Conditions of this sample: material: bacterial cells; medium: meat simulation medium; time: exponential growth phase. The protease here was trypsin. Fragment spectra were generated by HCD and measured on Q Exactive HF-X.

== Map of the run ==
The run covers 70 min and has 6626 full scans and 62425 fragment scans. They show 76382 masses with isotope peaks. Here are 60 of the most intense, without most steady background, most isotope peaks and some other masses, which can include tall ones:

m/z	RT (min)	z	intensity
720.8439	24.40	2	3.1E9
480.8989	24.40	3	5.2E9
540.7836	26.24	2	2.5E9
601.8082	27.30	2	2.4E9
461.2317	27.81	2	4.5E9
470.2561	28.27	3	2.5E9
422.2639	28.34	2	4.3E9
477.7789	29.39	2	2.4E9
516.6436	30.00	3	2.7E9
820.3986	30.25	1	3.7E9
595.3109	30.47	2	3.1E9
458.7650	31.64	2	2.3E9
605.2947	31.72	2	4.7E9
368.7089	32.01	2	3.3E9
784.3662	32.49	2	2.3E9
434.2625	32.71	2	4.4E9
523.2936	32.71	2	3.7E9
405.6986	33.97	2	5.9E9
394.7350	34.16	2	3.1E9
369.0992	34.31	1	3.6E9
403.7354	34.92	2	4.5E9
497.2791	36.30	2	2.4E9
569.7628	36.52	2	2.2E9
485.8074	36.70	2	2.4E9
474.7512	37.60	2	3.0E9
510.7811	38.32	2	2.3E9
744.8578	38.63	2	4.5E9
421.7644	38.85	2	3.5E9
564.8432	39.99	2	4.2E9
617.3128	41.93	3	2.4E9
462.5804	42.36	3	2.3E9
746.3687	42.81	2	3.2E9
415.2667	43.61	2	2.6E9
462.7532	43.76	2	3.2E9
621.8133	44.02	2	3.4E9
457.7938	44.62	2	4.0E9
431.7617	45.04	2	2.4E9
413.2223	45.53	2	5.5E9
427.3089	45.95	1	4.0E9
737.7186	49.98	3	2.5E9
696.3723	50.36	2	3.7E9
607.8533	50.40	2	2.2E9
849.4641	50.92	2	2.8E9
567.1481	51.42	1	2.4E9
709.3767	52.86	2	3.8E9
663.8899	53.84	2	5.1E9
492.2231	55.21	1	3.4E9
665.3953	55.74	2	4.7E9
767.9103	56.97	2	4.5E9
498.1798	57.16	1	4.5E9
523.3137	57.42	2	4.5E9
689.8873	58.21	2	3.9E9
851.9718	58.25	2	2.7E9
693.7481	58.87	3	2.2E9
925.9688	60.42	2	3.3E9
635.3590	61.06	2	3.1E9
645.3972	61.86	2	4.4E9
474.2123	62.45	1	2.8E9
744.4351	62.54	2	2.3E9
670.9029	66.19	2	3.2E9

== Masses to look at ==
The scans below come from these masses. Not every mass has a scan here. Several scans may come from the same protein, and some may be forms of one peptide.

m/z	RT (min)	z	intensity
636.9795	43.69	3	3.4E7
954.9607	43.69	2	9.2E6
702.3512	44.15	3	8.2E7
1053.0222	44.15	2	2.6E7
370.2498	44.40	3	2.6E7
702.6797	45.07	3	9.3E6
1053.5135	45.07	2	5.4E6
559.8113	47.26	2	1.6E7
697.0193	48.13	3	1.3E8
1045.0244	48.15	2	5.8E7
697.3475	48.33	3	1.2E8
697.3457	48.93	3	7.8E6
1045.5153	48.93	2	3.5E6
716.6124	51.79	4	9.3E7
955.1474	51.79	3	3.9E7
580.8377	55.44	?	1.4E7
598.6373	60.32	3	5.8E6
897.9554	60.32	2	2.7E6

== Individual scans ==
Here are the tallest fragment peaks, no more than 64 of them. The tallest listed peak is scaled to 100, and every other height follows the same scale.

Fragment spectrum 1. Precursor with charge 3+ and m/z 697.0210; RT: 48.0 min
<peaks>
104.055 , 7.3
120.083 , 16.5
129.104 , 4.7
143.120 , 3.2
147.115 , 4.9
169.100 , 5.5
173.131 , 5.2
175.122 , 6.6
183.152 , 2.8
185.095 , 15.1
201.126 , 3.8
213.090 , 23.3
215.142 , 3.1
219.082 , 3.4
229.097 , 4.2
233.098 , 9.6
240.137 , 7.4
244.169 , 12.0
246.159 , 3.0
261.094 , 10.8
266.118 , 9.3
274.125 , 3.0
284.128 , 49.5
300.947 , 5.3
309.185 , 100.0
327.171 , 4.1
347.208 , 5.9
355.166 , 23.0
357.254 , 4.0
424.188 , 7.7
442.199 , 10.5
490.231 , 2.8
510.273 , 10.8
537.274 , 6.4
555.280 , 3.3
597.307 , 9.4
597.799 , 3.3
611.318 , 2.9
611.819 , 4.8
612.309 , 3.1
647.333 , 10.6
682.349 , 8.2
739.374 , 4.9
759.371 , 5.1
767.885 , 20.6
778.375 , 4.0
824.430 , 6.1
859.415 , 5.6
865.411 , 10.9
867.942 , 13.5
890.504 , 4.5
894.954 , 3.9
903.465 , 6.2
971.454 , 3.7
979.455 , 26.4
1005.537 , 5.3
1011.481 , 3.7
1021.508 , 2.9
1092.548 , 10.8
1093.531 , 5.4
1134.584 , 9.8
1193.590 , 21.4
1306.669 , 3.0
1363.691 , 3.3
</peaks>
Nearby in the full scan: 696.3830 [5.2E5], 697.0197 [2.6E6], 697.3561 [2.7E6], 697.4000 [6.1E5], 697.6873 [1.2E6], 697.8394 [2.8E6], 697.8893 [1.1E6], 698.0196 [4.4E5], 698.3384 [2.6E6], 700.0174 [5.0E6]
Top candidate: DPAASLGNGLTINSMHYTAR - very high
What each peak is:
104.055,immonium M
169.100,int(PA)
173.131,int(SL-CO)
175.122,y1
185.095,a2
201.126,int(SL)
213.090,b2
215.142,int(LT)
219.082,int(SM)
229.097,int(GNG)
240.137,int(PAA)
246.159,y2
266.118,b3-H2O
284.128,b3
327.171,a4
347.208,y3
355.166,b4
424.188,b5-H2O
442.199,b5
490.231,y8++
510.273,y4
537.274,b6-H2O
555.280,b6
612.309,b7
647.333,y5
682.349,y12++
739.374,y13++
759.371,y14-NH3++
767.885,y14++
778.375,y6
824.430,y15++
865.411,y7
867.942,y16++
894.954,y17-NH3++
903.465,y17++
979.455,y8
1092.548,y9
1193.590,y10
1306.669,y11
1363.691,y12
Probable second peptide in the scan: MEEDGTFEVLPK, charge 2, m/z 697.84; its peaks: y1 147.115, y2 244.169, b2 261.094, y3 357.254, y8 890.504, y9 1005.537, y10 1134.584

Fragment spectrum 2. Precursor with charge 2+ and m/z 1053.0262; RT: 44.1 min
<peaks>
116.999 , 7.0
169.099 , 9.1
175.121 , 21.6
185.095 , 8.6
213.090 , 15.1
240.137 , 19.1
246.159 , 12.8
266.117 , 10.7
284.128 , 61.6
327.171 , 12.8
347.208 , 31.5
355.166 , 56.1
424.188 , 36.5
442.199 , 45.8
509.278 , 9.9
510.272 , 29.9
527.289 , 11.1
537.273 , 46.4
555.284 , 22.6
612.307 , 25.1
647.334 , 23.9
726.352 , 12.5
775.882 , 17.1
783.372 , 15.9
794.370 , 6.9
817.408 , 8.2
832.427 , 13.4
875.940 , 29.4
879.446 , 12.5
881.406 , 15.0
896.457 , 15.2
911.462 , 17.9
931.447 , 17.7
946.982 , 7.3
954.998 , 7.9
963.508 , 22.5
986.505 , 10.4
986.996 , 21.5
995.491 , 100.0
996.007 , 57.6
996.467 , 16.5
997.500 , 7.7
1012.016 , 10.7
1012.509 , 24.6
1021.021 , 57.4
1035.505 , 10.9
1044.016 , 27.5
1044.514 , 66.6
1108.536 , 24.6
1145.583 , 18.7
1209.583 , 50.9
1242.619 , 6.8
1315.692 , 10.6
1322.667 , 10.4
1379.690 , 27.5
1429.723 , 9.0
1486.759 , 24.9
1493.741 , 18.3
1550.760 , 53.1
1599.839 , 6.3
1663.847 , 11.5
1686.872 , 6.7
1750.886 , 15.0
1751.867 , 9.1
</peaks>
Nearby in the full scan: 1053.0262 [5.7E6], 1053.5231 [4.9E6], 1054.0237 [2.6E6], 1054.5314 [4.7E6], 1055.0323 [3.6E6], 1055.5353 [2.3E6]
Relative to scan 1, the neutral mass is about 16.00 Da heavier. The peaks in common include scan 1's b5, b6, b7, y1, y2, y3, y4 and y5. Shifted by that mass: that scan's y6 to 794.370, y7 to 881.406, y9 to 1108.536, y10 to 1209.583, y11 to 1322.667.
Top candidate: DPAASLGNGLTINSM[+15.9949]HYTAR - very high
What each peak is:
169.099,int(PA)
175.121,y1
185.095,a2
213.090,b2
240.137,int(PAA)
246.159,y2
266.117,b3-H2O
284.128,b3
327.171,a4
347.208,y3
355.166,b4
424.188,b5-H2O
442.199,b5
510.272,y4
527.289,a6
537.273,b6-H2O
555.284,b6
612.307,b7
647.334,y5
726.352,b8
775.882,y14++
783.372,b9
794.370,y6
817.408,y7-CH4SO
832.427,y15++
875.940,y16++
881.406,y7
896.457,b10
911.462,y17++
931.447,y8-CH4SO
946.982,y18++
986.505,y19-H2O++
986.996,y19-NH3++
997.500,b11
1021.021,precursor-CH4SO++
1044.016,precursor-H2O++
1044.514,precursor-NH3++
1108.536,y9
1145.583,y10-CH4SO
1209.583,y10
1315.692,y12-CH4SO
1322.667,y11
1379.690,y12
1486.759,y14-CH4SO
1493.741,y13
1550.760,y14
1599.839,y15-CH4SO
1663.847,y15
1686.872,y16-CH4SO
1750.886,y16

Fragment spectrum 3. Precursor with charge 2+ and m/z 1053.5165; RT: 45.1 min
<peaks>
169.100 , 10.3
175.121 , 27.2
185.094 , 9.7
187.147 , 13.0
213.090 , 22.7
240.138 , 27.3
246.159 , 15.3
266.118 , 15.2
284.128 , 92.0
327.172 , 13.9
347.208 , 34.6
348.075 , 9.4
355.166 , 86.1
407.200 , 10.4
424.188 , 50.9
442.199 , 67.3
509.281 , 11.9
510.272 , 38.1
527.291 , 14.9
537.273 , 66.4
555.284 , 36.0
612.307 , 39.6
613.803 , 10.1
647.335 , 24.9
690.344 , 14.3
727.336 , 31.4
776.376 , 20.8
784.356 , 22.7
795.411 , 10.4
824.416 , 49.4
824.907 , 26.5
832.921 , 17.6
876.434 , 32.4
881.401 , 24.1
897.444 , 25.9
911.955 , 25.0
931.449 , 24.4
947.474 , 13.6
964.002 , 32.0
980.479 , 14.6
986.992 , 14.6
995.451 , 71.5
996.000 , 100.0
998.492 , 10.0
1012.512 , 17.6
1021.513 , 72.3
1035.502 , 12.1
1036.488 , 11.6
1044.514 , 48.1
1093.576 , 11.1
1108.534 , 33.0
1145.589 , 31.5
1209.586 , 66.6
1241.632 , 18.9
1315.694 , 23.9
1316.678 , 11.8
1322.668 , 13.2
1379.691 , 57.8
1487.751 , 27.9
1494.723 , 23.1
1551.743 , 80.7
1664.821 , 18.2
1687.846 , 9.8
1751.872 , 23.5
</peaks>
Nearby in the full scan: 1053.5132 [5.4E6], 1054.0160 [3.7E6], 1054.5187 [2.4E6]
Against scan 2, this peptide measures about 0.98 Da heavier. Recurring here: that scan's y3, y4, y5, y7, y9, y10, y11 and y12. Moved by the same mass: that scan's b8 to 727.336, b9 to 784.356, b10 to 897.444, b11 to 998.492, y13 to 1494.723.
Top candidate: DPAASLGN[+0.9840]GLTINSM[+15.9949]HYTAR - very high
What each peak is:
169.100,int(PA)
175.121,y1
185.094,a2
213.090,b2
240.138,int(PAA)
246.159,y2
266.118,b3-H2O
284.128,b3
327.172,a4
347.208,y3
355.166,b4
424.188,b5-H2O
442.199,b5
510.272,y4
527.291,a6
537.273,b6-H2O
555.284,b6
612.307,b7
647.335,y5
690.344,y12++
727.336,b8
776.376,y14++
784.356,b9
832.921,y15++
876.434,y16++
881.401,y7
897.444,b10
911.955,y17++
931.449,y8-CH4SO
947.474,y18++
964.002,y19-CH4SO++
980.479,b11-H2O
986.992,y19-H2O++
995.451,y8
996.000,y19++
998.492,b11
1021.513,precursor-CH4SO++
1044.514,precursor-H2O++
1093.576,b12-H2O
1108.534,y9
1145.589,y10-CH4SO
1209.586,y10
1315.694,y12-CH4SO
1322.668,y11
1379.691,y12
1487.751,y14-CH4SO
1494.723,y13
1551.743,y14
1664.821,y15
1751.872,y16

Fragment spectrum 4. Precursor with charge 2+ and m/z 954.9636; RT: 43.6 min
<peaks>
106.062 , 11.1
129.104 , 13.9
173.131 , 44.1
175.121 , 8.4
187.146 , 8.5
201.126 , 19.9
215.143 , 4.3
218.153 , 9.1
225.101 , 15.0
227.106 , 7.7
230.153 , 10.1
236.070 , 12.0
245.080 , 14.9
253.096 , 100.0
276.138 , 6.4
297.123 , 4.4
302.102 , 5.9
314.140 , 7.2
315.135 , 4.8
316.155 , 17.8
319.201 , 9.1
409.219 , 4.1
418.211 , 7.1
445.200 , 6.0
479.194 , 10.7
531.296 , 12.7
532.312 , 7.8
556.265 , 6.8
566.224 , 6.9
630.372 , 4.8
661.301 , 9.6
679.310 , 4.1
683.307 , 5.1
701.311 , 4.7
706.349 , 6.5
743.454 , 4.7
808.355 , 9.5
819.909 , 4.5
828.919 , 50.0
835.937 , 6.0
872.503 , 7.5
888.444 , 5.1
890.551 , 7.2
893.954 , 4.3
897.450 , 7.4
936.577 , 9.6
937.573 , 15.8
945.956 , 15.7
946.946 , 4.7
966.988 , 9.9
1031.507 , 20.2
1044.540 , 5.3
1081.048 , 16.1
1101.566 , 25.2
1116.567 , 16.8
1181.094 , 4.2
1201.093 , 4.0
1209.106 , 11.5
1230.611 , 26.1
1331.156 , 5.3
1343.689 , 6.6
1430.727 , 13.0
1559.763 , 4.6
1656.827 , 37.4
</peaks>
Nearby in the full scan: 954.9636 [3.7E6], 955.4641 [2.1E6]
Top candidate: DHPESIEGGDELVLNER - very high
What each peak is:
175.121,y1
225.101,a2
227.106,int(PE)
245.080,int(DE)
253.096,b2
302.102,int(GDE)
314.140,int(PES)
418.211,y3
479.194,b4
531.296,y4
556.265,int(PESIE)
566.224,b5
630.372,y5
661.301,b6-H2O
679.310,b6
743.454,y6
808.355,b7
819.909,y15-H2O++
828.919,y15++
872.503,y7
888.444,y16-H2O++
897.450,y16++
945.956,precursor-H2O++
1044.540,y9
1101.566,y10
1230.611,y11
1343.689,y12
1430.727,y13
1559.763,y14
1656.827,y15
Probable second peptide in the scan: SLDEGQAVEFDTEEGNRGPQAVNVTKA, charge 3, m/z 954.47; its peaks: b2 201.126, y2 218.153, b3 316.155, y3 319.201, b4 445.200, y5 532.312

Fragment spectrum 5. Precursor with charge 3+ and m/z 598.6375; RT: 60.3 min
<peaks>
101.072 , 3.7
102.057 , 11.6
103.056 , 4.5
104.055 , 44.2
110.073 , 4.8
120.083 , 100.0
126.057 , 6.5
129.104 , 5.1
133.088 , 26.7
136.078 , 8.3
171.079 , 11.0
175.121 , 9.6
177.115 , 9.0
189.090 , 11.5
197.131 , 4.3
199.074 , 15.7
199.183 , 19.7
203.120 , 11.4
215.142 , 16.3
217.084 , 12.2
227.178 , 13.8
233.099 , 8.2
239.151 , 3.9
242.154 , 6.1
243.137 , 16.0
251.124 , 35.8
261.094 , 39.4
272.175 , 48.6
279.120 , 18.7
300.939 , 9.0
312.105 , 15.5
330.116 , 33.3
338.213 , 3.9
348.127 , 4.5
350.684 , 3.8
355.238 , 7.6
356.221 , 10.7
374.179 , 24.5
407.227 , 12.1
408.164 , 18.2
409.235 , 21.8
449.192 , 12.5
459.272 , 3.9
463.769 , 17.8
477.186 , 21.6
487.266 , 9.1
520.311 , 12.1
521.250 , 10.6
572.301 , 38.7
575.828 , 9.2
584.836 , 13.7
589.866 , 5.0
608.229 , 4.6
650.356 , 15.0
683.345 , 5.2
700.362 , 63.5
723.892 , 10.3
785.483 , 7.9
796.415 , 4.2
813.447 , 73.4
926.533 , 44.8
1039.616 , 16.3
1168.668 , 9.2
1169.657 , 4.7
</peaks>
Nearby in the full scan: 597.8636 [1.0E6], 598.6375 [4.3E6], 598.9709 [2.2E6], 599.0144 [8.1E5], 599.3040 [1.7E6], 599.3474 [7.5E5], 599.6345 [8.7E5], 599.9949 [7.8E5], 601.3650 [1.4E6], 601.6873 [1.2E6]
Top candidate: ESMFMEIIIQYHPR - very high
What each peak is:
101.072,immonium Q
102.057,a1
104.055,immonium M
110.073,immonium H
120.083,immonium F
136.078,immonium Y
175.121,y1
189.090,a2
199.074,b2-H2O
199.183,int(II-CO)
215.142,int(EI-CO)
217.084,b2
227.178,int(II)
233.099,int(ME-CO)
242.154,int(IQ)
243.137,int(EI)
251.124,int(MF-CO)
261.094,int(ME)
272.175,y2
279.120,int(MF)
330.116,b3-H2O
338.213,int(EII-H2O)
348.127,b3
350.684,y5++
355.238,int(IIQ)
356.221,int(EII)
374.179,int(MEI)
407.227,y6++
408.164,int(FME)
409.235,y3
463.769,y7++
477.186,b4-H2O
487.266,int(MEII)
520.311,y8++
521.250,int(FMEI)
572.301,y4
575.828,y9-H2O++
584.836,y9++
608.229,b5-H2O
650.356,y10++
700.362,y5
723.892,y11++
796.415,y6-NH3
813.447,y6
926.533,y7
1039.616,y8
1168.668,y9

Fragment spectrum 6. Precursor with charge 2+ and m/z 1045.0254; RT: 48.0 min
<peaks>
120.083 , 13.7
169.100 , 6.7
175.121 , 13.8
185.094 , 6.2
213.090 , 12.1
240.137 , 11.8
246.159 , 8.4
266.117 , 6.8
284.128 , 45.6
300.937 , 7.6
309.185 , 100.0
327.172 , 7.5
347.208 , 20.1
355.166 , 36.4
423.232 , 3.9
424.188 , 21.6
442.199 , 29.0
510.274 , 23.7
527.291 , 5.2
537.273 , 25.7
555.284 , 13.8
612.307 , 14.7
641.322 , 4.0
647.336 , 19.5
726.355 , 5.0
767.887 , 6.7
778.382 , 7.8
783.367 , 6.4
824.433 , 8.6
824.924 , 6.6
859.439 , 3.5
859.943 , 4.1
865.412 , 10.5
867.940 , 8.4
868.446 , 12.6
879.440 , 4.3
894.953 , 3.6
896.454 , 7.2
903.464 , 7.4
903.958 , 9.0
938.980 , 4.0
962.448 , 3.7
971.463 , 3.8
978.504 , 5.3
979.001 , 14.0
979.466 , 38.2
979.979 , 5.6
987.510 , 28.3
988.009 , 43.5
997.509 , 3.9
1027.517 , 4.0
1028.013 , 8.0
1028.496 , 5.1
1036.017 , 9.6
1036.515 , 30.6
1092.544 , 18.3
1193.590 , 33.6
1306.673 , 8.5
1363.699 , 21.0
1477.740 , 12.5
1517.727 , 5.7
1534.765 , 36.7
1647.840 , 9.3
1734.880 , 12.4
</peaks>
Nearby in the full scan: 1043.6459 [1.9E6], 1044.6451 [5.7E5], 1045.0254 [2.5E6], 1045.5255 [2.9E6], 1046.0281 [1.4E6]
The same neutral mass as scan 1, in a different charge state and at about the same time. The peaks in common include scan 1's y9, y10, y11, y12, y14++, y15++, y16++ and y17++.
Top candidate: DPAASLGNGLTINSMHYTAR - very high
What each peak is:
169.100,int(PA)
175.121,y1
185.094,a2
213.090,b2
240.137,int(PAA)
246.159,y2
266.117,b3-H2O
284.128,b3
327.172,a4
347.208,y3
355.166,b4
424.188,b5-H2O
442.199,b5
510.274,y4
527.291,a6
537.273,b6-H2O
555.284,b6
612.307,b7
647.336,y5
726.355,b8
767.887,y14++
778.382,y6
783.367,b9
824.433,y15++
859.439,y16-NH3++
859.943,y16-NH3++ isotope
865.412,y7
867.940,y16++
868.446,y16++ isotope
879.440,b10-NH3
894.953,y17-NH3++
896.454,b10
903.464,y17++
903.958,y17++ isotope
938.980,y18++
978.504,y19-H2O++
979.001,y19-NH3++
987.510,y19++
988.009,y19++ isotope
997.509,b11
1036.017,precursor-H2O++
1036.515,precursor-NH3++
1092.544,y9
1193.590,y10
1306.673,y11
1363.699,y12
1477.740,y13
1517.727,y14-NH3
1534.765,y14
1647.840,y15
1734.880,y16

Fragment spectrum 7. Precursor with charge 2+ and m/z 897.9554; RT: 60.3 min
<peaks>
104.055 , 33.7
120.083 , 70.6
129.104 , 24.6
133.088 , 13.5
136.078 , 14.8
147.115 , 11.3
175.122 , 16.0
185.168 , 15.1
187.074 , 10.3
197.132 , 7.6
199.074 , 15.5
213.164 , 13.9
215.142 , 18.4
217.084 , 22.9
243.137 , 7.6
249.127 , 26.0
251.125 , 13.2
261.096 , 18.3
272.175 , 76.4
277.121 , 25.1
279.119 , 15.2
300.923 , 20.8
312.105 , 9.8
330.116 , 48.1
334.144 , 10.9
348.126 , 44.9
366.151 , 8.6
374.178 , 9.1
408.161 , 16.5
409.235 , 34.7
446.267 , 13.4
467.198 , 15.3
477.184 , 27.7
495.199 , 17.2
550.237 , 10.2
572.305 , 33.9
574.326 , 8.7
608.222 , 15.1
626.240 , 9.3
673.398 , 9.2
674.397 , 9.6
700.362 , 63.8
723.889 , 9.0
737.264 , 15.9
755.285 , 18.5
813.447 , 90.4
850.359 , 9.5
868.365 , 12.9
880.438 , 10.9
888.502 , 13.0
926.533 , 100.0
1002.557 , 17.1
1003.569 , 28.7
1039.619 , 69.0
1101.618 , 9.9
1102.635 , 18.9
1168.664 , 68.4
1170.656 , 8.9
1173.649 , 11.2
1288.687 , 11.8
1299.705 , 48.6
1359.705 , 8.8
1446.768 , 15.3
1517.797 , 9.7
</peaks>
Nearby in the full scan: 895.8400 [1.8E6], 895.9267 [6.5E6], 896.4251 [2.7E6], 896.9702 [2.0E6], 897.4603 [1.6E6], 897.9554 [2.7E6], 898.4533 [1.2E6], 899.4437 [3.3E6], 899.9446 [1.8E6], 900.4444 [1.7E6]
Top candidate: ESMFMEIIIQYHPR at M+1 - very high
What each peak is:
104.055,immonium M
120.083,immonium F
136.078,immonium Y
175.122,y1
199.074,b2-H2O
215.142,int(EI-CO)
217.084,b2
243.137,int(EI)
251.125,int(MF-CO)
261.096,int(ME)
272.175,y2
279.119,int(MF)
330.116,b3-H2O
348.126,b3
366.151,int(SMF)
374.178,int(MEI)
408.161,int(FME)
409.235,y3
467.198,a4
477.184,b4-H2O
495.199,b4
572.305,y4
608.222,b5-H2O
626.240,b5
700.362,y5
723.889,y11++
755.285,b6
813.447,y6
850.359,b7-H2O
868.365,b7
926.533,y7
1039.619,y8
1168.664,y9
1299.705,y10
1446.768,y11

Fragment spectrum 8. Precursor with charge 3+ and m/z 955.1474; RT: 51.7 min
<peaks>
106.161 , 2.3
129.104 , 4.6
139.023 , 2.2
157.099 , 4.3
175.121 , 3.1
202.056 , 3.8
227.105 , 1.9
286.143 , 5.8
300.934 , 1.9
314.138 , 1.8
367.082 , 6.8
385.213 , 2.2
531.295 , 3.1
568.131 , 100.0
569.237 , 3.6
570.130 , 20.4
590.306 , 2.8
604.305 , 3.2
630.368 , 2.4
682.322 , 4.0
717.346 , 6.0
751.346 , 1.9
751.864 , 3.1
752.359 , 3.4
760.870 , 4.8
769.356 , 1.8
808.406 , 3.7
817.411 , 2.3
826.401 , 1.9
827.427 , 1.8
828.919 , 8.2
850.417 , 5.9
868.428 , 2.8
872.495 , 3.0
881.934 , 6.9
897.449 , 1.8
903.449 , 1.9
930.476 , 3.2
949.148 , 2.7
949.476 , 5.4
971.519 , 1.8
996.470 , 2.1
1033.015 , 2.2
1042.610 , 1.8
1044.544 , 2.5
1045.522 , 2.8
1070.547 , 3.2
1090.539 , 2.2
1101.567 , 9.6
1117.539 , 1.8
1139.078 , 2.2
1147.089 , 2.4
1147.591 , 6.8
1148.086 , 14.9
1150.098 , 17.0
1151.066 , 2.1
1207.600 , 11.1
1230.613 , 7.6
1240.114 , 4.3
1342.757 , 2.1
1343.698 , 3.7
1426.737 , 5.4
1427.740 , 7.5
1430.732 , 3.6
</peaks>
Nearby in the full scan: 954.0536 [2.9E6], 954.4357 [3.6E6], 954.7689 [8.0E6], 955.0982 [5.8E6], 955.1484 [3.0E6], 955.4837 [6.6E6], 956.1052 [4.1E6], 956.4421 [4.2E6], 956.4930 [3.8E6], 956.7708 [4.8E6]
Relative to scan 4, the neutral mass is about 954.51 Da heavier. The peaks in common include that scan's y7, y9, y10, y11, y12, y13, y15++ and y16++. Moved by the same mass: scan 4's b2 to 1207.600 (b10 here).
Top candidate: GVEVWLDRDHPESIEGGDELVLNER - very high
What each peak is:
129.104,a2
157.099,b2
175.121,y1
286.143,b3
314.138,int(PES)
385.213,b4
531.295,y4
604.305,b10++
630.368,y5
751.864,b13-H2O++
752.359,b13-NH3++
760.870,b13++
808.406,b14-H2O++
817.411,b14++
828.919,y15++
872.495,y7
881.934,b15++
897.449,y16++
949.148,precursor-H2O+++
949.476,precursor-NH3+++
996.470,b18++
1033.015,y18++
1044.544,y9
1070.547,b9
1101.567,y10
1117.539,b20++
1207.600,b10
1230.613,y11
1240.114,y21++
1343.698,y12
1430.732,y13

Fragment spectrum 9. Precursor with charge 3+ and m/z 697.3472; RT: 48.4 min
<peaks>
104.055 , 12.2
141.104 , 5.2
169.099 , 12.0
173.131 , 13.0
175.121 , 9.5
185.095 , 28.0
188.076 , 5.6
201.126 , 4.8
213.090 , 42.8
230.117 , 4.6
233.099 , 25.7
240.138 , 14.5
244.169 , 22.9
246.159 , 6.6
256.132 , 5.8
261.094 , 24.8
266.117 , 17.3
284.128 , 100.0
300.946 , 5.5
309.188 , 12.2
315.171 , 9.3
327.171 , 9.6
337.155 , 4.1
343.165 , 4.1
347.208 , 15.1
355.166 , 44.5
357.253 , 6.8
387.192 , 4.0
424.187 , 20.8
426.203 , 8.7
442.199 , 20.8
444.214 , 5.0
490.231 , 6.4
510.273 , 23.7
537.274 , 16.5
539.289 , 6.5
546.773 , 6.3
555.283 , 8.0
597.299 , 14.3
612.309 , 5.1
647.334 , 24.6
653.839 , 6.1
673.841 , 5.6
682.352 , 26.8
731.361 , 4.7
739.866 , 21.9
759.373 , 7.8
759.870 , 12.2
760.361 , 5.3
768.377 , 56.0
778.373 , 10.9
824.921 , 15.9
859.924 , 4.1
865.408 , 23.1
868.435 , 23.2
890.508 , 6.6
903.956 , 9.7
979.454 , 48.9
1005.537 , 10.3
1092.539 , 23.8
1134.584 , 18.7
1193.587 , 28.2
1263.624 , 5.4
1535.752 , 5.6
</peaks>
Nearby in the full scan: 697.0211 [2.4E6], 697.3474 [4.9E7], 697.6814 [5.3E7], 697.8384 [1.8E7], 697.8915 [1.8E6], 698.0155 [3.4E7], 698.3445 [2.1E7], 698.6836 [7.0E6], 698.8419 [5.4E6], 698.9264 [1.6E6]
Relative to scan 1, this peptide measures about 0.98 Da heavier. The peaks in common include scan 1's y5, y6, y7, y8, y8++, y9, y10 and y12++. Shifted by that mass, divided by the ion's charge: scan 1's y13++ to 739.866, y14++ to 768.377, y15++ to 824.921, y16++ to 868.435, y17++ to 903.956.
Top candidate: DPAASLGN[+0.9840]GLTINSMHYTAR - very high
What each peak is:
104.055,immonium M
141.104,int(PA-CO)
169.099,int(PA)
173.131,int(SL-CO)
175.121,y1
185.095,a2
201.126,int(SL)
213.090,b2
230.117,int(AAS)
240.138,int(PAA)
246.159,y2
256.132,a3
266.117,b3-H2O
284.128,b3
315.171,int(INS)
327.171,a4
337.155,b4-H2O
343.165,int(LGN[+0.9840]G)
347.208,y3
355.166,b4
387.192,int(N[+0.9840]GLT)
424.187,b5-H2O
442.199,b5
490.231,y8++
510.273,y4
537.274,b6-H2O
546.773,y9++
555.283,b6
597.299,y10++
612.309,b7
647.334,y5
653.839,y11++
673.841,y12-NH3++
682.352,y12++
739.866,y13++
759.373,y14-H2O++
759.870,y14-NH3++
760.361,y6-H2O
768.377,y14++
778.373,y6
824.921,y15++
859.924,y16-NH3++
865.408,y7
868.435,y16++
903.956,y17++
979.454,y8
1092.539,y9
1193.587,y10
1535.752,y14

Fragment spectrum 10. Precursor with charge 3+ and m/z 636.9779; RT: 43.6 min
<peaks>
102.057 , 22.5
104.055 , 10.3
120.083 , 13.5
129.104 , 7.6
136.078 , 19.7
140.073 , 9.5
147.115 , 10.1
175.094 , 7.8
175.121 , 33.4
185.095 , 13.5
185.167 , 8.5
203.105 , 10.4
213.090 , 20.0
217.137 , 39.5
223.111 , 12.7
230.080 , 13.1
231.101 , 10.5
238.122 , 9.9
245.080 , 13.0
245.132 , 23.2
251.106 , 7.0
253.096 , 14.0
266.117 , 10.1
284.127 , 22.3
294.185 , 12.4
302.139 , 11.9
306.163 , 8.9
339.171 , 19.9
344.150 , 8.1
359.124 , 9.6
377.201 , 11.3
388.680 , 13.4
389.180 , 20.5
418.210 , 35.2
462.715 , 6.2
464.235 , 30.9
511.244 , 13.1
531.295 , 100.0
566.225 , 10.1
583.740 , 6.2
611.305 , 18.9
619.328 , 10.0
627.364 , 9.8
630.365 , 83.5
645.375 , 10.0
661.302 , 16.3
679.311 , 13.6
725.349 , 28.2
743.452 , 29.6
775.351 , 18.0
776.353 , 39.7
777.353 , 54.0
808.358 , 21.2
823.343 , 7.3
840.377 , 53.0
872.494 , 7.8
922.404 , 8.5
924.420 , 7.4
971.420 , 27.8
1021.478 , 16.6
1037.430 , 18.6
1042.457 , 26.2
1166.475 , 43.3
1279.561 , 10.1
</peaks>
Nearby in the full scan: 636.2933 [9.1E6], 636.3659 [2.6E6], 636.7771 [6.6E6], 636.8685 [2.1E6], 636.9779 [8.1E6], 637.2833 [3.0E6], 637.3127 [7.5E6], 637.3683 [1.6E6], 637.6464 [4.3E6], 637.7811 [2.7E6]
Same neutral mass as scan 4, in a different charge state and at about the same time. Shared peaks include that scan's b6, b7, y1, y3, y4, y5, y6 and y7.
Top candidate: DHPESIEGGDELVLNER - very high
What each peak is:
102.057,immonium E
175.121,y1
230.080,int(GGD)
253.096,b2
359.124,int(EGGD)
418.210,y3
531.295,y4
566.225,b5
583.740,b11++
630.365,y5
661.302,b6-H2O
679.311,b6
743.452,y6
808.358,b7
872.494,y7
922.404,b9
1037.430,b10
1166.475,b11
1279.561,b12

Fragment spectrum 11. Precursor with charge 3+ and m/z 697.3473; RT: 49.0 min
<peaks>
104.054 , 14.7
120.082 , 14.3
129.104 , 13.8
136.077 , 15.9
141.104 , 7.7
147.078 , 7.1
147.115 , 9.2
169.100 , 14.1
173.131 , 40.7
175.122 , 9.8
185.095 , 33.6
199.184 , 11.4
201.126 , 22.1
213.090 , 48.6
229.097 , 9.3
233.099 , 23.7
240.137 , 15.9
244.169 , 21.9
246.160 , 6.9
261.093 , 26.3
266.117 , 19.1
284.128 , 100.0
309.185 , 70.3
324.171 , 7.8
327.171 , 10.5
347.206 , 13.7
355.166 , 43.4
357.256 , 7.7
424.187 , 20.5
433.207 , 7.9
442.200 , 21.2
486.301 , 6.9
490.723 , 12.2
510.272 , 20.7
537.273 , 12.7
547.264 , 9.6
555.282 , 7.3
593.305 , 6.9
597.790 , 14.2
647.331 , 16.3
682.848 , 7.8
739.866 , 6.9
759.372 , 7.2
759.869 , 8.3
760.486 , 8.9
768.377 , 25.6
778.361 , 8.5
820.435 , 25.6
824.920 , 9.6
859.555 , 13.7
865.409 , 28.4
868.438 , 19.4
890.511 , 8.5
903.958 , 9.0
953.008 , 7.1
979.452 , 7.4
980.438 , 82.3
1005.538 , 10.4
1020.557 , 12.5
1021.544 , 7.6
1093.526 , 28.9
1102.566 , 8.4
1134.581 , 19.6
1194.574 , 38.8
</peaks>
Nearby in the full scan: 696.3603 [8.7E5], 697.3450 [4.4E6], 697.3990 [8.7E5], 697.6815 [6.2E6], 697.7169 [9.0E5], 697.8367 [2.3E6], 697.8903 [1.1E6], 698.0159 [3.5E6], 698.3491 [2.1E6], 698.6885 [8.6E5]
The same precursor as scan 9. A modification may sit on another residue here, which would move the fragments between the two sites. Shared peaks include that scan's y4, y5, y7, y13++, y14++, y15++, y16++ and y17++.
Top candidate: DPAASLGNGLTIN[+0.9840]SMHYTAR - very high
What each peak is:
104.054,immonium M
136.077,immonium Y
141.104,int(PA-CO)
169.100,int(PA)
173.131,int(SL-CO)
175.122,y1
185.095,a2
201.126,int(SL)
213.090,b2
229.097,int(GNG)
240.137,int(PAA)
246.160,y2
266.117,b3-H2O
284.128,b3
324.171,y5++
327.171,a4
347.206,y3
355.166,b4
424.187,b5-H2O
433.207,y7++
442.200,b5
490.723,y8++
510.272,y4
537.273,b6-H2O
547.264,y9++
555.282,b6
597.790,y10++
647.331,y5
682.848,y12++
739.866,y13++
759.372,y14-H2O++
759.869,y14-NH3++
768.377,y14++
824.920,y15++
865.409,y7
868.438,y16++
903.958,y17++
980.438,y8
1093.526,y9
1194.574,y10

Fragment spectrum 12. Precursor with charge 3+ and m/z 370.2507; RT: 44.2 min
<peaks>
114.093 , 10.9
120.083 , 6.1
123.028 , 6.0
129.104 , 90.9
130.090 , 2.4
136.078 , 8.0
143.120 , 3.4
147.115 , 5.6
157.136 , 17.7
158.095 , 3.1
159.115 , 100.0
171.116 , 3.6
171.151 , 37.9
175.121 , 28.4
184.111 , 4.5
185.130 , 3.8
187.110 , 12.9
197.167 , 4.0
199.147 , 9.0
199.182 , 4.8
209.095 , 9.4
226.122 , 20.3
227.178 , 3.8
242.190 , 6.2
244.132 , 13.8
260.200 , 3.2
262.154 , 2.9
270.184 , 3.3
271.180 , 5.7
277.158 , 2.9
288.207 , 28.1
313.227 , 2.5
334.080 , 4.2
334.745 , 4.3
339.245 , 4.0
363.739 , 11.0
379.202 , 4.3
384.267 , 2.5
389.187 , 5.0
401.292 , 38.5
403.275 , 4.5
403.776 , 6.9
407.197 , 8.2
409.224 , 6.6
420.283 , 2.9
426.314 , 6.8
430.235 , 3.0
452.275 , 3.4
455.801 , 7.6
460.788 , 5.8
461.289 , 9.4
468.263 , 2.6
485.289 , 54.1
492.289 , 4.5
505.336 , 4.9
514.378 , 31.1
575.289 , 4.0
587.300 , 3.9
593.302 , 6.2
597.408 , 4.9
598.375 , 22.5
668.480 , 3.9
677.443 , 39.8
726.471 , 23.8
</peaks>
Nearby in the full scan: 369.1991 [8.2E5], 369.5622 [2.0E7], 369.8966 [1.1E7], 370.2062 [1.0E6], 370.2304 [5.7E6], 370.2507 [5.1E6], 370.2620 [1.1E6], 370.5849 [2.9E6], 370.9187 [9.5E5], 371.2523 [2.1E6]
Top candidate: VVAIKIPNVR - very high
What each peak is:
158.095,y1-NH3
171.151,a2
175.121,y1
199.147,b2
242.190,a3
270.184,b3
313.227,int(AIK)
339.245,int(KIP)
363.739,y6++
420.283,y7++
426.314,int(AIKI)
455.801,y8++
468.263,y4-NH3
485.289,y4
505.336,y9++
598.375,y5
726.471,y6
Probable second peptide in the scan: SVDKYLLIR, charge 3, m/z 369.56; its peaks: b2 187.110, y2 288.207, y3 401.292, b4 430.235, y4 514.378, b5 593.302, y5 677.443

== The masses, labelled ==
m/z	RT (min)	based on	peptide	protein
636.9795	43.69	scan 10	DHPESIEGGDELVLNER	arcA
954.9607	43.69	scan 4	DHPESIEGGDELVLNER	arcA
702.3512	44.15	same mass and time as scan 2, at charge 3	DPAASLGNGLTINSM[+15.9949]HYTAR	arcA
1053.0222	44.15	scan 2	DPAASLGNGLTINSM[+15.9949]HYTAR	arcA
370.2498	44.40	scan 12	VVAIKIPNVR	arcA
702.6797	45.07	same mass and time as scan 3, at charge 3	DPAASLGN[+0.9840]GLTINSM[+15.9949]HYTAR	arcA
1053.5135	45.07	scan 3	DPAASLGN[+0.9840]GLTINSM[+15.9949]HYTAR	arcA
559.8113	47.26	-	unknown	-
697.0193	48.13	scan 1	DPAASLGNGLTINSMHYTAR	arcA
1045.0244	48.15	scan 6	DPAASLGNGLTINSMHYTAR	arcA
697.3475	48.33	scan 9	DPAASLGN[+0.9840]GLTINSMHYTAR	arcA
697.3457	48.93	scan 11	DPAASLGNGLTIN[+0.9840]SMHYTAR	arcA
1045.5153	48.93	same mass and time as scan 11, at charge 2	DPAASLGNGLTIN[+0.9840]SMHYTAR	arcA
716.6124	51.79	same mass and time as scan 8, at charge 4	GVEVWLDRDHPESIEGGDELVLNER	arcA
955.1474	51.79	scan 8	GVEVWLDRDHPESIEGGDELVLNER	arcA
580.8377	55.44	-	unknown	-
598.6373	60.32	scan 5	ESMFMEIIIQYHPR	arcA
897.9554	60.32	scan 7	ESMFMEIIIQYHPR at M+1	arcA

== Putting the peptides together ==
- Scans 1, 2, 3, 4, 5, 6, 7, 8, 9, 10, 11 and 12: 5 peptides of Arginine deiminase (arcA, A0AAW9JM70). These scans cover residues 161-180, 183-196, 201-225 and 257-266 of its 412 residues.